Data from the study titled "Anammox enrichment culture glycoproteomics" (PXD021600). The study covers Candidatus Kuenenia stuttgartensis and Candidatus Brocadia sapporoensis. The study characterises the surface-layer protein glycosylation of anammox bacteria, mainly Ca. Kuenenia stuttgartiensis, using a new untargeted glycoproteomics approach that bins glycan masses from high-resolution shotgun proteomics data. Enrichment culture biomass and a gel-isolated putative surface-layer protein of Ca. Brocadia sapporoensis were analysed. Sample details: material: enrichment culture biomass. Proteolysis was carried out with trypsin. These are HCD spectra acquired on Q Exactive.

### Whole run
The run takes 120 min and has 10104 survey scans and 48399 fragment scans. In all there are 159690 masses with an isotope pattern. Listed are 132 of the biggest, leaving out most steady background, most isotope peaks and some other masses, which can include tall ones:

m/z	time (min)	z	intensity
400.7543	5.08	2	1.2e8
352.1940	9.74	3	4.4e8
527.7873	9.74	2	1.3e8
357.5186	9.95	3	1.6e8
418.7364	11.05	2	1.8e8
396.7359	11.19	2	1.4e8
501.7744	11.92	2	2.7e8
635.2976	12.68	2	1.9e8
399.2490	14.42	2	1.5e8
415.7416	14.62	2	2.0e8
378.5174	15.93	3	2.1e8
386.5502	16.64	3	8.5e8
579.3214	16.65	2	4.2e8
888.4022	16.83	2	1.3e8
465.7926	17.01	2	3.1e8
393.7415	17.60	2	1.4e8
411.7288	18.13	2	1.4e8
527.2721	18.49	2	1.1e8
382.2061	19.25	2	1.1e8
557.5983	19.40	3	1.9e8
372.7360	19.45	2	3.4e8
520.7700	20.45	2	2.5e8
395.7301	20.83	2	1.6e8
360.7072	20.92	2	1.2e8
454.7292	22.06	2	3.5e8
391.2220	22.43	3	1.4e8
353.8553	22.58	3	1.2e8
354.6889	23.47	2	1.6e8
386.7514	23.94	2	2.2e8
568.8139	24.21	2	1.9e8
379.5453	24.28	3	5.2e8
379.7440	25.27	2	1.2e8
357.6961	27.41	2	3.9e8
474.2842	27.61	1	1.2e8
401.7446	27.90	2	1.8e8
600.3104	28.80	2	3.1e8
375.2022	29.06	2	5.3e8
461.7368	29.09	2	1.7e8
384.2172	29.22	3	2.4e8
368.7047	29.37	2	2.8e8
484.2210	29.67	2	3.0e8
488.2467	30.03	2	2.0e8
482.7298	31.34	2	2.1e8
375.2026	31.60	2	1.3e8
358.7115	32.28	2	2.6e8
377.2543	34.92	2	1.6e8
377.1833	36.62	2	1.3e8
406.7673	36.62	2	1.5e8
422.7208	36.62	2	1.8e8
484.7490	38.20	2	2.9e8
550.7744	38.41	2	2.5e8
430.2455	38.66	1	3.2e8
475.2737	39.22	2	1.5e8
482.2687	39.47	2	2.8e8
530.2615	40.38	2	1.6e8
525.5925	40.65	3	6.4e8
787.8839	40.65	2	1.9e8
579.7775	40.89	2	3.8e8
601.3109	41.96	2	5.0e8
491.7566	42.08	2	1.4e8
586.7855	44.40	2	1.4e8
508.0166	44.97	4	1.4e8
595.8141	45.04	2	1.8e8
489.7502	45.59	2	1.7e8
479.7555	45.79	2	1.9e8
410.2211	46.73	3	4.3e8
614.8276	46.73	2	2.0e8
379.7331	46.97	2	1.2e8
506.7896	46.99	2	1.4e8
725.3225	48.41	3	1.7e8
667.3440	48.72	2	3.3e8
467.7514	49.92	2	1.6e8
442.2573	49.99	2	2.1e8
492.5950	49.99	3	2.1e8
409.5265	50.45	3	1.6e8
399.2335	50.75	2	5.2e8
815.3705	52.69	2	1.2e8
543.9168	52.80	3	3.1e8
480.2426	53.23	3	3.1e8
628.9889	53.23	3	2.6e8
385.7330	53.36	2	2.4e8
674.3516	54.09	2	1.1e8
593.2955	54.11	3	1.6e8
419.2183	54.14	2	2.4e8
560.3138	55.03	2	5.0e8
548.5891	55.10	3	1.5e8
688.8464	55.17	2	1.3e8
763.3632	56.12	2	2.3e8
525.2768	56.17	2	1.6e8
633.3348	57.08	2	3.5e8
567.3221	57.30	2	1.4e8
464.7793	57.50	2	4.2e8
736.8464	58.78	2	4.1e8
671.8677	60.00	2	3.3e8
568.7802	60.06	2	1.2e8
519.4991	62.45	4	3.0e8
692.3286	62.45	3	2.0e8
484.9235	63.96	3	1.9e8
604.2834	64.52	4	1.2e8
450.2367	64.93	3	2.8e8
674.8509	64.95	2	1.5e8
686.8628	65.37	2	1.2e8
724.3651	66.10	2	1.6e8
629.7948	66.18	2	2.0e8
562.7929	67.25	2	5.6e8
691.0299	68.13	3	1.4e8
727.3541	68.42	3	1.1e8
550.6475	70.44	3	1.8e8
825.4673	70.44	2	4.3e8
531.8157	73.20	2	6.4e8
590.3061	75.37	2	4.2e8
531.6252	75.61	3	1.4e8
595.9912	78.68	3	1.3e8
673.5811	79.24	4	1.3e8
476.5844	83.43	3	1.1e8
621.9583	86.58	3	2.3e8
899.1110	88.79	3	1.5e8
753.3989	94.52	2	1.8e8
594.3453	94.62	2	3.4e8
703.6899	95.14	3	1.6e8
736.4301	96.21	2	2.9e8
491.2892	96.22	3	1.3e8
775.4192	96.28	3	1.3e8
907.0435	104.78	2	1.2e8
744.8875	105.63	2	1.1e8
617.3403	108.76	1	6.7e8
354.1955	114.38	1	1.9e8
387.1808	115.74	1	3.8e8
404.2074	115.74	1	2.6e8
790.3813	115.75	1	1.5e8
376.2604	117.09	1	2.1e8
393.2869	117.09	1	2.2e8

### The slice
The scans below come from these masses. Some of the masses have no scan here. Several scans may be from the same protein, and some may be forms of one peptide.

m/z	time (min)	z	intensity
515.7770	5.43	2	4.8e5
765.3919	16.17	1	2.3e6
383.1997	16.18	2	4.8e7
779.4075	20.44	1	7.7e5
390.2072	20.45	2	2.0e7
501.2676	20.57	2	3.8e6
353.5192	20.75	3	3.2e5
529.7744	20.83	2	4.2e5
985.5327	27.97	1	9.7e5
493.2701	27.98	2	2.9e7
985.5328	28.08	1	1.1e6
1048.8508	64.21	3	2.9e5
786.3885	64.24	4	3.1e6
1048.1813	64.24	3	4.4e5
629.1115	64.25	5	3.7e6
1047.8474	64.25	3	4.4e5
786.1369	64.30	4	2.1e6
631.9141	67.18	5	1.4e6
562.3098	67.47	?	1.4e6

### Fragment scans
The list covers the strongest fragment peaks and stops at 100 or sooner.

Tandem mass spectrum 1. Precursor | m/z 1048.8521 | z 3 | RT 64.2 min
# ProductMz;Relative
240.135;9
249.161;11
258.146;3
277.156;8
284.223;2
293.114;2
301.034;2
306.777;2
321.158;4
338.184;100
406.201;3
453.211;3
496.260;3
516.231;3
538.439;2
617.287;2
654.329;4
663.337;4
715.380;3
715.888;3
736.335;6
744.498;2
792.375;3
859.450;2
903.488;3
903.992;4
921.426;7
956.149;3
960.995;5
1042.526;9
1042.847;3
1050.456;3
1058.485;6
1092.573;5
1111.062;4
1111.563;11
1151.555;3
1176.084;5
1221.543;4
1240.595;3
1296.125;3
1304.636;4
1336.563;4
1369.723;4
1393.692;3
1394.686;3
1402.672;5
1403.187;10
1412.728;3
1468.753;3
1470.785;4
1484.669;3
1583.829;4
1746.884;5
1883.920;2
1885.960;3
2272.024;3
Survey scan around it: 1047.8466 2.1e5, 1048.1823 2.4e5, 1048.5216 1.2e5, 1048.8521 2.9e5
Peptide call: IYEKEEEHYDFTKPLVEVRPGEDYR picked at isotope +3 - very high
Explained peaks:
240.135 → internal-EK-H2O
249.161 → a2+
258.146 → internal-EK
277.156 → b2+
293.114 → internal-YE
321.158 → y2-NH3+
338.184 → y2+
406.201 → b3+
453.211 → y3+
496.260 → y8++
516.231 → internal-EKEE
663.337 → b5+
715.380 → y12++
715.888 → y12++ 13C
736.335 → y6+
792.375 → b6+
903.488 → y15++
903.992 → y15++ 13C
921.426 → b7+
960.995 → y16++
1042.526 → y17++
1058.485 → b8+
1111.062 → y18++
1111.563 → y18++ 13C
1221.543 → b9+
1296.125 → y21-NH3++
1304.636 → y21++
1336.563 → b10+
1393.692 → b23-H2O++
1402.672 → b23++
1412.728 → y12-NH3+

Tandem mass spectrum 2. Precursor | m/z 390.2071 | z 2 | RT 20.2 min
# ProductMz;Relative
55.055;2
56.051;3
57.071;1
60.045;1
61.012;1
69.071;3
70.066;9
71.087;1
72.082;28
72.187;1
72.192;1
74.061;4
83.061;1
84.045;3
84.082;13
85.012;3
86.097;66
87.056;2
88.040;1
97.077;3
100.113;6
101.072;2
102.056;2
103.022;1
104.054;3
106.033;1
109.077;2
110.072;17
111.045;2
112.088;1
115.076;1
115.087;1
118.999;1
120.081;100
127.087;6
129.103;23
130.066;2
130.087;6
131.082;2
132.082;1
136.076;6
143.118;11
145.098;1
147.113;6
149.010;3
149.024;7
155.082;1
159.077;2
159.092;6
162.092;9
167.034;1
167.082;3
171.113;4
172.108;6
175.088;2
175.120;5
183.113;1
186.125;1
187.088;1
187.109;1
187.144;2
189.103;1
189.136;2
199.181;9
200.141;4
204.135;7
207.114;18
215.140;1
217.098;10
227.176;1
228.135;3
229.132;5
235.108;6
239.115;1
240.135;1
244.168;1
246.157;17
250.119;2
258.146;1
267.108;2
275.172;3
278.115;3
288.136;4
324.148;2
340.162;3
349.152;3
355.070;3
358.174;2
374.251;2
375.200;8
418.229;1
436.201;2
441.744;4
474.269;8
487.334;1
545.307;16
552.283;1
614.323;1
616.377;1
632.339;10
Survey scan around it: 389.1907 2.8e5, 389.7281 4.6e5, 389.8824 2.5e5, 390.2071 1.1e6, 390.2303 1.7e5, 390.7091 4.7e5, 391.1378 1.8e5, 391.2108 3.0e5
Peptide call: FSAVEGR[Methyl] - high
Explained peaks:
60.045 → immonium S
72.082 → immonium V
84.045 → immonium E-H2O
102.056 → immonium E
120.081 → immonium F
131.082 → internal-SA-CO
143.118 → internal-AV-CO
159.077 → internal-SA
171.113 → internal-AV
172.108 → y1-NH3+
189.136 → y1+
207.114 → a2+
217.098 → b2-H2O+
229.132 → y2-NH3+
235.108 → b2+
240.135 → internal-SAV-H2O
246.157 → y2+
258.146 → internal-SAV
288.136 → b3-H2O+
358.174 → y3-NH3+
375.200 → y3+
474.269 → y4+
545.307 → y5+
614.323 → y6-H2O+
632.339 → y6+

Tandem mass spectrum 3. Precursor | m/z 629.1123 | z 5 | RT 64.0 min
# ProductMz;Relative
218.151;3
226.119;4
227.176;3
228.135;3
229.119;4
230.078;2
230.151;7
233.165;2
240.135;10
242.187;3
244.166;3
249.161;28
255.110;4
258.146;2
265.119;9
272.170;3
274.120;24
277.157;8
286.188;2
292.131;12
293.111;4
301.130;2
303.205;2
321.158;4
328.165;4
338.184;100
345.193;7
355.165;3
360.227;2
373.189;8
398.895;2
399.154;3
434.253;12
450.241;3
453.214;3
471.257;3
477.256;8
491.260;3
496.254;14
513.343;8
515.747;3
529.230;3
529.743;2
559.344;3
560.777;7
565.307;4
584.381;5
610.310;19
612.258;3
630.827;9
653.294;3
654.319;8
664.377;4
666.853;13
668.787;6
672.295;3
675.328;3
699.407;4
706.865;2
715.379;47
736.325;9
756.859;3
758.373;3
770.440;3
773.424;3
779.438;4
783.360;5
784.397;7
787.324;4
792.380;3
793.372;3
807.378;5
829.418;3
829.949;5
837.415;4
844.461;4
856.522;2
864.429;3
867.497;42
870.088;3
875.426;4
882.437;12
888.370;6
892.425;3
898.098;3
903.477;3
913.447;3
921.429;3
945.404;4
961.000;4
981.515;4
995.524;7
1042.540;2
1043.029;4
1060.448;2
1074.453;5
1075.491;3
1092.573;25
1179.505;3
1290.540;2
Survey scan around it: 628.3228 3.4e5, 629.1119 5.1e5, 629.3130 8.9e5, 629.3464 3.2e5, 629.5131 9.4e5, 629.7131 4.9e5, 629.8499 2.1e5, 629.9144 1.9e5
Peptide call: IYEKEEEHYDFTKPLVEVRPGEDYR - very high
Explained peaks:
229.119 → internal-VE
230.151 → internal-TK
240.135 → internal-EK-H2O
249.161 → a2+
258.146 → internal-EK
277.157 → b2+
301.130 → internal-HY
321.158 → y2-NH3+
338.184 → y2+
399.154 → internal-PGED
453.214 → y3+
477.256 → y12+++
496.254 → y8++
529.743 → b8++
560.777 → y9++
610.310 → y10++
666.853 → y11++
668.787 → b10++
706.865 → y12-NH3++
715.379 → y12++
736.325 → y6+
779.438 → y13++
792.380 → b6+
829.949 → y14++
870.088 → y21+++
892.425 → y7+
903.477 → y15++
921.429 → b7+
961.000 → y16++
1042.540 → y17++

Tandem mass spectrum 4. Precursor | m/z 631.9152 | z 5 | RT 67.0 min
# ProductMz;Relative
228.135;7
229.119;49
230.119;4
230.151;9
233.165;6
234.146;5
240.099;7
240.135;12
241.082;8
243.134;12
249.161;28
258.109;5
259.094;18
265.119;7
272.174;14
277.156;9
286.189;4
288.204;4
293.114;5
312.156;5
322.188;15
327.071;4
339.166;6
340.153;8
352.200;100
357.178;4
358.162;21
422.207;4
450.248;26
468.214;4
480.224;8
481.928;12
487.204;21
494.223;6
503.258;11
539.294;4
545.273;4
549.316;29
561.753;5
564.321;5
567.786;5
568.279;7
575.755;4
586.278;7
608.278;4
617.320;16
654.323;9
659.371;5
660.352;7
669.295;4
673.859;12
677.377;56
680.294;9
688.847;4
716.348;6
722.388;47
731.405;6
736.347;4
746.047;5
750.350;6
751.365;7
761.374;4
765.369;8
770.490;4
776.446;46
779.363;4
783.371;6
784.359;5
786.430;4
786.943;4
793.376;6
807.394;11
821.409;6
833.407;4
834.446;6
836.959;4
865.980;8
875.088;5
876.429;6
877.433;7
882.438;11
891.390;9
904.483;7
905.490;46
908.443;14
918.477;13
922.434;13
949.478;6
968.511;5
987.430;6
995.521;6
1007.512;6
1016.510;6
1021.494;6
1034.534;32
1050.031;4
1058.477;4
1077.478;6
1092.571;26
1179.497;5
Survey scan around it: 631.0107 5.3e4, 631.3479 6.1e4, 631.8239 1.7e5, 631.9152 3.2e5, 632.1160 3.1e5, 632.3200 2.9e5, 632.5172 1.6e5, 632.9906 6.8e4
Peptide call: IYEKEEEHYDFTKPLVEVRPGEDYR[Methyl] - very low
Explained peaks:
249.161 → a2+
277.156 → b2+
352.200 → y2+
481.928 → y12+++
503.258 → y8++
567.786 → y9++
617.320 → y10++
673.859 → y11++
722.388 → y12++
750.350 → y6+
786.430 → y13++
836.959 → y14++
1058.477 → b8+

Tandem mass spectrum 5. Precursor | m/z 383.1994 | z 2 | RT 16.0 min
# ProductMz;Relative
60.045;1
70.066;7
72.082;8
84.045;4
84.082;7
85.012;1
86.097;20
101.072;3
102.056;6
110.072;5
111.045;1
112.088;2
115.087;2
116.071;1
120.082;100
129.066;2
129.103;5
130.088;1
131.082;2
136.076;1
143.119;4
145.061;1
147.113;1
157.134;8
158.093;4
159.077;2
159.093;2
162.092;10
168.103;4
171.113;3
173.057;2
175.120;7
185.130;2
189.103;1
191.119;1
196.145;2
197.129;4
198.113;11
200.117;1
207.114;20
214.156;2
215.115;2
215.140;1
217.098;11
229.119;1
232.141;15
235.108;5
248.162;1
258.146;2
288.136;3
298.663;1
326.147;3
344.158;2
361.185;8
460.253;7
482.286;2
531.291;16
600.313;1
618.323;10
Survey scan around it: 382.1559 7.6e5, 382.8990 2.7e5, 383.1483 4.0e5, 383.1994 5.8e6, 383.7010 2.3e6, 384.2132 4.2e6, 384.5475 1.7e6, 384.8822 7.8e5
Compared with scan 2, the neutral mass is about 14.02 Da lighter. Shared peaks include that scan's b2+. Moved by the same mass: scan 2's y1+ to 175.120, y2+ to 232.141, y3+ to 361.185, y4+ to 460.253, y5+ to 531.291.
Peptide call: FSAVEGR - very high
Explained peaks:
60.045 → immonium S
72.082 → immonium V
84.045 → immonium E-H2O
102.056 → immonium E
112.088 → immonium R-NH3
120.082 → immonium F
131.082 → internal-SA-CO
143.119 → internal-AV-CO
158.093 → y1-NH3+
159.077 → internal-SA
171.113 → internal-AV
175.120 → y1+
207.114 → a2+
215.115 → y2-NH3+
217.098 → b2-H2O+
229.119 → internal-VE
232.141 → y2+
235.108 → b2+
258.146 → internal-SAV
288.136 → b3-H2O+
344.158 → y3-NH3+
361.185 → y3+
460.253 → y4+
531.291 → y5+
600.313 → y6-H2O+
618.323 → y6+

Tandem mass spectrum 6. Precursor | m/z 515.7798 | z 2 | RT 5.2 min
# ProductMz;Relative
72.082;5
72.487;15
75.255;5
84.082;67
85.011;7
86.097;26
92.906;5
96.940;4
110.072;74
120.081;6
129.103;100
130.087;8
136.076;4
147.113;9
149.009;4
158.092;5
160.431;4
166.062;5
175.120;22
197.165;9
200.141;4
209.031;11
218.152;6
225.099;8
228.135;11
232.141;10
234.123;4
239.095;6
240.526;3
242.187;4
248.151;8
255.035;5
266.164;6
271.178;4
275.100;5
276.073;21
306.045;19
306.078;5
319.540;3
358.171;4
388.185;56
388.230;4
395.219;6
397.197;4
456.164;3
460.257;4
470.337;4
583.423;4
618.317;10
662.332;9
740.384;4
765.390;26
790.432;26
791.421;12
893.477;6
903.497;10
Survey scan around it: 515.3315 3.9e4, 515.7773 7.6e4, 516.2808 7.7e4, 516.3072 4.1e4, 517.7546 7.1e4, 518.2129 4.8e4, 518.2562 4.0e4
Compared with scan 5, the neutral mass is about 265.16 Da heavier. Recurring here: that scan's y1+, y2+, y4+ and y6+.
Peptide call: HKFSAVEGR - very high
Explained peaks:
72.082 → immonium V
84.082 → immonium K-NH3
110.072 → immonium H
120.081 → immonium F
158.092 → y1-NH3+
175.120 → y1+
232.141 → y2+
248.151 → b2-H2O+
266.164 → b2+
395.219 → b3-H2O+
460.257 → y4+
618.317 → y6+
765.390 → y7+
893.477 → y8+

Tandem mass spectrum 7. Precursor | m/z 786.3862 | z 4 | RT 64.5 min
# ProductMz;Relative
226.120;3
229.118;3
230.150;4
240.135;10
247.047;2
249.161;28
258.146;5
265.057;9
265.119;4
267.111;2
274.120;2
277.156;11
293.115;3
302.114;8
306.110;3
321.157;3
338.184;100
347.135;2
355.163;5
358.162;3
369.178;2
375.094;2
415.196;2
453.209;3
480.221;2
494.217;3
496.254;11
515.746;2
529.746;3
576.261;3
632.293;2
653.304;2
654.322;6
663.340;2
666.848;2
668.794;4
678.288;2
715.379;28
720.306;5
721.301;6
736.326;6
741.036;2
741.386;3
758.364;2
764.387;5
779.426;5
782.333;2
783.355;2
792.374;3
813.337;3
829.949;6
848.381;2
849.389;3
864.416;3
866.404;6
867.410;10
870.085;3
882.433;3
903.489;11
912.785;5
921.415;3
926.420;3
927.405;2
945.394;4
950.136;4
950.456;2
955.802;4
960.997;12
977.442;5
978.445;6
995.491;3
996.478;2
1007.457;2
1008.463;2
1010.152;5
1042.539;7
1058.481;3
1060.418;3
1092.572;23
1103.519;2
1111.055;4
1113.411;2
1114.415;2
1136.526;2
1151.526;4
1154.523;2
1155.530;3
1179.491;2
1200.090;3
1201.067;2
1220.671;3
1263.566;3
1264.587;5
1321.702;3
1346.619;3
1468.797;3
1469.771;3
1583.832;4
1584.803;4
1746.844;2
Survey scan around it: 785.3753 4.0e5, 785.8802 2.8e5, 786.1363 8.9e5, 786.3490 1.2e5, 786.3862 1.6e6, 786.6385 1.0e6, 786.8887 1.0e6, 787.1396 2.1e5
Peptide call: IYEKEEEHYDFTKPLVEVRPGEDYR picked at isotope +1 - very high
Explained peaks:
229.118 → internal-VE
230.150 → internal-TK
240.135 → internal-EK-H2O
249.161 → a2+
258.146 → internal-EK
265.119 → internal-YE-CO
267.111 → internal-EH
277.156 → b2+
293.115 → internal-YE
321.157 → y2-NH3+
338.184 → y2+
453.209 → y3+
496.254 → y8++
529.746 → b8++
663.340 → b5+
666.848 → y11++
668.794 → b10++
715.379 → y12++
736.326 → y6+
741.036 → y18+++
764.387 → a6+
779.426 → y13++
792.374 → b6+
829.949 → y14++
848.381 → b13-NH3++
870.085 → y21+++
903.489 → y15++
912.785 → y22+++
921.415 → b7+
955.802 → y23+++
960.997 → y16++
1010.152 → y24+++
1042.539 → y17++
1058.481 → b8+
1103.519 → y9-NH3+
1111.055 → y18++

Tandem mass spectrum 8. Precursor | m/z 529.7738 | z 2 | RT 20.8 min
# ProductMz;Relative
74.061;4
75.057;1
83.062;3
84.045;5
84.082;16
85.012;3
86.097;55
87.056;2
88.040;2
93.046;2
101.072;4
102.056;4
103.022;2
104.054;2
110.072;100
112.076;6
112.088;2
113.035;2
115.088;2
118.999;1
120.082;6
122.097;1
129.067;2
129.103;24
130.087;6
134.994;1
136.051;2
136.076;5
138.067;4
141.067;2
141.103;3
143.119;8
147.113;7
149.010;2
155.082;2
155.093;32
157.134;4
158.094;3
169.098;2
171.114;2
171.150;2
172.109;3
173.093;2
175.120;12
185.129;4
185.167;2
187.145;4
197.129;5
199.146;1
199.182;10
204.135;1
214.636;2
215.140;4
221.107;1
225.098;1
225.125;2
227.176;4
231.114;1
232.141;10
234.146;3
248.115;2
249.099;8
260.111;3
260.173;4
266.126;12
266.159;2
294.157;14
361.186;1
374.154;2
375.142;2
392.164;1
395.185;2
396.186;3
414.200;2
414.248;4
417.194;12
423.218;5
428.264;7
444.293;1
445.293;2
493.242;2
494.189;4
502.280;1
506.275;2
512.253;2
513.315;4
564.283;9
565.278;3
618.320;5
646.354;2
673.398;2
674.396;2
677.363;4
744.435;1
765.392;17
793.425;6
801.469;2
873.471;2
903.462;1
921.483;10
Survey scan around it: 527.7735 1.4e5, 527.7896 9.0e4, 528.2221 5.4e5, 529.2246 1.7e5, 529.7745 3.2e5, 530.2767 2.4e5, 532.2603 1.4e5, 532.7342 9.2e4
Against scan 6, the neutral mass is about 27.99 Da heavier. Recurring here: scan 6's y1+, y2+, y6+ and y7+. Shifted by that mass: that scan's b2+ to 294.157, y8+ to 921.483.
Peptide call: HK[Formyl]FSAVEGR - high
Explained peaks:
84.045 → immonium E-H2O
102.056 → immonium E
110.072 → immonium H
112.088 → immonium R-NH3
120.082 → immonium F
158.094 → y1-NH3+
175.120 → y1+
232.141 → y2+
266.159 → a2+
294.157 → b2+
361.186 → y3+
423.218 → b3-H2O+
618.320 → y6+
765.392 → y7+
921.483 → y8+

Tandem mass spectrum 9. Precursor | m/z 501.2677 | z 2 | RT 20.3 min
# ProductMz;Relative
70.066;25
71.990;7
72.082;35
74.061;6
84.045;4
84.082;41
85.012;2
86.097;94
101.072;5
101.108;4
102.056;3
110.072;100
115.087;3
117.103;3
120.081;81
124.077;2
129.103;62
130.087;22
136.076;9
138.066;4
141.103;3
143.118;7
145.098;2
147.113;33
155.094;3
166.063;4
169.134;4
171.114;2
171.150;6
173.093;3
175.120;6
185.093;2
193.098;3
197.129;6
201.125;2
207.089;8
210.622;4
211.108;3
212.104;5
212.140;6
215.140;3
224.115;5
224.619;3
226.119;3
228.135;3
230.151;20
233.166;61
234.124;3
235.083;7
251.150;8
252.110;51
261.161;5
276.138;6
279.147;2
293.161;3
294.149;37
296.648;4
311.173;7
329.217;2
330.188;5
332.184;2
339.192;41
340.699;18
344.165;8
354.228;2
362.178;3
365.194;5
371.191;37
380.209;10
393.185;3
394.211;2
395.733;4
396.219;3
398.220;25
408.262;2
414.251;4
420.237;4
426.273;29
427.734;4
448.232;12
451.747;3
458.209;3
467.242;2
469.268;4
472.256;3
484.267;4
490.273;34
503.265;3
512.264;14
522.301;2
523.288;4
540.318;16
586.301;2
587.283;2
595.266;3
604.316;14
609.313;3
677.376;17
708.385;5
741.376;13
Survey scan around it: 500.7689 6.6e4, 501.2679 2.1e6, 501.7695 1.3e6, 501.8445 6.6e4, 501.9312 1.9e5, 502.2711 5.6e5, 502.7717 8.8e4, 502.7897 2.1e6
Peptide call: FIHNPVM[Oxidation]K - very high
Explained peaks:
70.066 → immonium P
72.082 → immonium V
84.082 → immonium K-NH3
86.097 → immonium L/I
101.108 → immonium K
110.072 → immonium H
120.081 → immonium F
129.103 → y1-H2O+
130.087 → y1-NH3+
147.113 → y1+
169.134 → internal-PV-CO
197.129 → internal-PV
212.104 → internal-NP
224.115 → internal-HN-CO
230.151 → y2-CH4SO+
233.166 → a2+
251.150 → internal-IH
252.110 → internal-HN
261.161 → b2+
276.138 → y2-H2O+
294.149 → y2+
296.648 → b5-NH3++
311.173 → internal-NPV
329.217 → y3-CH4SO+
339.192 → y6-CH4SO++
344.165 → internal-PVM[Oxidation]
365.194 → internal-IHN
371.191 → y6++
380.209 → b3-H2O+
395.733 → y7-CH4SO++
398.220 → b3+
426.273 → y4-CH4SO+
427.734 → y7++
448.232 → internal-HNPV
458.209 → internal-NPVM[Oxidation]
469.268 → precursor-CH4SO++
484.267 → a4+
490.273 → y4+
512.264 → b4+
540.318 → y5-CH4SO+
587.283 → y5-NH3+
604.316 → y5+
609.313 → b5+
677.376 → y6-CH4SO+
708.385 → b6+
741.376 → y6+

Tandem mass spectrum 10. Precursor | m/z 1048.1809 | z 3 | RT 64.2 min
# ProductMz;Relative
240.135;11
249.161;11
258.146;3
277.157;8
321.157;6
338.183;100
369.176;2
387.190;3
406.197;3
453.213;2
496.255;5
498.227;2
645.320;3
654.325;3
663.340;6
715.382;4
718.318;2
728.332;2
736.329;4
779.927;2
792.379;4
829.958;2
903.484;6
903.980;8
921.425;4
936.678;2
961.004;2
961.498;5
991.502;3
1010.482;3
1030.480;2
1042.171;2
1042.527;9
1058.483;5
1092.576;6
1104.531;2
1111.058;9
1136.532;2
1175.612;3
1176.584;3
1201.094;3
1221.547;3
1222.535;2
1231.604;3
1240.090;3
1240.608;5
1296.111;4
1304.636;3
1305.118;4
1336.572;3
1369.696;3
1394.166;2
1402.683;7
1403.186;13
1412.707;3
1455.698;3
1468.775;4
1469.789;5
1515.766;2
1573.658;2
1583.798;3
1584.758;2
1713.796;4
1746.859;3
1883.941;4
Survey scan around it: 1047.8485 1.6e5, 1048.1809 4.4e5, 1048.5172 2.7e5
Peptide call: IYEKEEEHYDFTKPLVEVRPGEDYR picked at isotope +1 - very high
Explained peaks:
240.135 → internal-EK-H2O
249.161 → a2+
258.146 → internal-EK
277.157 → b2+
321.157 → y2-NH3+
338.183 → y2+
369.176 → internal-EKE-H2O
387.190 → internal-EKE
406.197 → b3+
453.213 → y3+
496.255 → y8++
645.320 → b5-H2O+
663.340 → b5+
715.382 → y12++
718.318 → y6-H2O+
736.329 → y6+
792.379 → b6+
829.958 → y14++
903.484 → y15++
903.980 → y15++ 13C
921.425 → b7+
961.004 → y16++
961.498 → y16++ 13C
991.502 → y8+
1042.171 → precursor-NH3+++
1042.527 → y17++
1058.483 → b8+
1111.058 → y18++
1221.547 → b9+
1231.604 → y20-NH3++
1240.090 → y20++
1296.111 → y21-NH3++
1304.636 → y21++
1336.572 → b10+
1394.166 → b23-NH3++
1402.683 → b23++
1403.186 → b23++ 13C
1412.707 → y12-NH3+

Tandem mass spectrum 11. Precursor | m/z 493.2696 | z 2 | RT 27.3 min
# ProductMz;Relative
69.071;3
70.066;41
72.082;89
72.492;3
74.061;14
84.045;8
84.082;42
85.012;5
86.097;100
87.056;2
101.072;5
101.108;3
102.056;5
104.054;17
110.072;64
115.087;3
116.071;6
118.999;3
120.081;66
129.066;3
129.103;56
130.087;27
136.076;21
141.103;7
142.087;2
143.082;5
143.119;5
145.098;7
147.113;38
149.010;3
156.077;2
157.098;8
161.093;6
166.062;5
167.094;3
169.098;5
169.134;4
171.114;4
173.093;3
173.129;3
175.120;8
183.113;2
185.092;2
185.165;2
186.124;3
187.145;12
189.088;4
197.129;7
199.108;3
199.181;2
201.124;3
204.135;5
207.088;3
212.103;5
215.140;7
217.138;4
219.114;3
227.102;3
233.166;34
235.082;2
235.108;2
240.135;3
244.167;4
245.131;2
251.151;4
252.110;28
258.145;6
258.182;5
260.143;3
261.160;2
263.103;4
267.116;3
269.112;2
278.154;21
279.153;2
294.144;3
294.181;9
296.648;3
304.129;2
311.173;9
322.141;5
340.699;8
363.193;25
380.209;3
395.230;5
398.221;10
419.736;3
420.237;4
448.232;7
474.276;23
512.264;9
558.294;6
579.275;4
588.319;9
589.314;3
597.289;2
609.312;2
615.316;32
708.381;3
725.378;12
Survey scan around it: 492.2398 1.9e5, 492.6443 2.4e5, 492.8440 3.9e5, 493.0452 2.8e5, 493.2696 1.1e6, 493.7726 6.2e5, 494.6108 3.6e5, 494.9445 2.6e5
Compared with scan 9, this peptide measures about 16.00 Da lighter. The peaks in common include scan 9's b2+, b3+, b4+, b5+, b6+ and y1+. Moved by the same mass, divided by the ion's charge: scan 9's y2+ to 278.154, y4+ to 474.276, y5+ to 588.319, y6+ to 725.378, y6++ to 363.193.
Peptide call: FIHNPVMK - very high
Explained peaks:
70.066 → immonium P
72.082 → immonium V
84.082 → immonium K-NH3
86.097 → immonium L/I
87.056 → immonium N
101.108 → immonium K
104.054 → immonium M
110.072 → immonium H
120.081 → immonium F
129.103 → y1-H2O+
130.087 → y1-NH3+
147.113 → y1+
169.134 → internal-PV-CO
197.129 → internal-PV
212.103 → internal-NP
233.166 → a2+
251.151 → internal-IH
252.110 → internal-HN
260.143 → y2-H2O+
261.160 → b2+
278.154 → y2+
296.648 → b5-NH3++
311.173 → internal-NPV
363.193 → y6++
380.209 → b3-H2O+
398.221 → b3+
419.736 → y7++
448.232 → internal-HNPV
474.276 → y4+
512.264 → b4+
588.319 → y5+
609.312 → b5+
708.381 → b6+
725.378 → y6+

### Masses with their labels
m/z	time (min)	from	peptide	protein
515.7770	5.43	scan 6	HKFSAVEGR	Putative hydroxylamine oxidoreductase hao (A0A2C9CG41)
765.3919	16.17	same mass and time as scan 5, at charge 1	FSAVEGR	Putative hydroxylamine oxidoreductase hao (A0A2C9CG41)
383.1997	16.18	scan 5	FSAVEGR	Putative hydroxylamine oxidoreductase hao (A0A2C9CG41)
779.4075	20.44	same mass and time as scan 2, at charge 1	FSAVEGR[Methyl]	Putative hydroxylamine oxidoreductase hao (A0A2C9CG41)
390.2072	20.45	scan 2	FSAVEGR[Methyl]	Putative hydroxylamine oxidoreductase hao (A0A2C9CG41)
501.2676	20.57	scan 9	FIHNPVM[Oxidation]K	Putative hydroxylamine oxidoreductase hao (A0A2C9CG41)
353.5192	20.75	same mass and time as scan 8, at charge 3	HK[Formyl]FSAVEGR	Putative hydroxylamine oxidoreductase hao (A0A2C9CG41)
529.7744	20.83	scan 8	HK[Formyl]FSAVEGR	Putative hydroxylamine oxidoreductase hao (A0A2C9CG41)
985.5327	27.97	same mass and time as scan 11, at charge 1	FIHNPVMK	Putative hydroxylamine oxidoreductase hao (A0A2C9CG41)
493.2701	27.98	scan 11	FIHNPVMK	Putative hydroxylamine oxidoreductase hao (A0A2C9CG41)
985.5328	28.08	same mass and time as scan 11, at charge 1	FIHNPVMK	Putative hydroxylamine oxidoreductase hao (A0A2C9CG41)
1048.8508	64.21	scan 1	IYEKEEEHYDFTKPLVEVRPGEDYR picked at isotope +3	Putative hydroxylamine oxidoreductase hao (A0A2C9CG41)
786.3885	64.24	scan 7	IYEKEEEHYDFTKPLVEVRPGEDYR picked at isotope +1	Putative hydroxylamine oxidoreductase hao (A0A2C9CG41)
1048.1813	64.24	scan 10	IYEKEEEHYDFTKPLVEVRPGEDYR picked at isotope +1	Putative hydroxylamine oxidoreductase hao (A0A2C9CG41)
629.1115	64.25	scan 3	IYEKEEEHYDFTKPLVEVRPGEDYR	Putative hydroxylamine oxidoreductase hao (A0A2C9CG41)
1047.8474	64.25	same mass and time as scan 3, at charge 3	IYEKEEEHYDFTKPLVEVRPGEDYR	Putative hydroxylamine oxidoreductase hao (A0A2C9CG41)
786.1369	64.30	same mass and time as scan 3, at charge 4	IYEKEEEHYDFTKPLVEVRPGEDYR	Putative hydroxylamine oxidoreductase hao (A0A2C9CG41)
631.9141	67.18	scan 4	IYEKEEEHYDFTKPLVEVRPGEDYR[Methyl] (only a guess)	Putative hydroxylamine oxidoreductase hao (A0A2C9CG41), if the peptide is right
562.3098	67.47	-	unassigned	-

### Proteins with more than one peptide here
- Scans 1, 2, 3, 5, 6, 7, 8, 9, 10 and 11: 4 peptides of Putative hydroxylamine oxidoreductase hao (hao_2, A0A2C9CG41, Kuenenia stuttgartiensis). These scans cover residues 244-252, 280-304 and 320-327 of its 545 residues. Scan 4 may belong here too.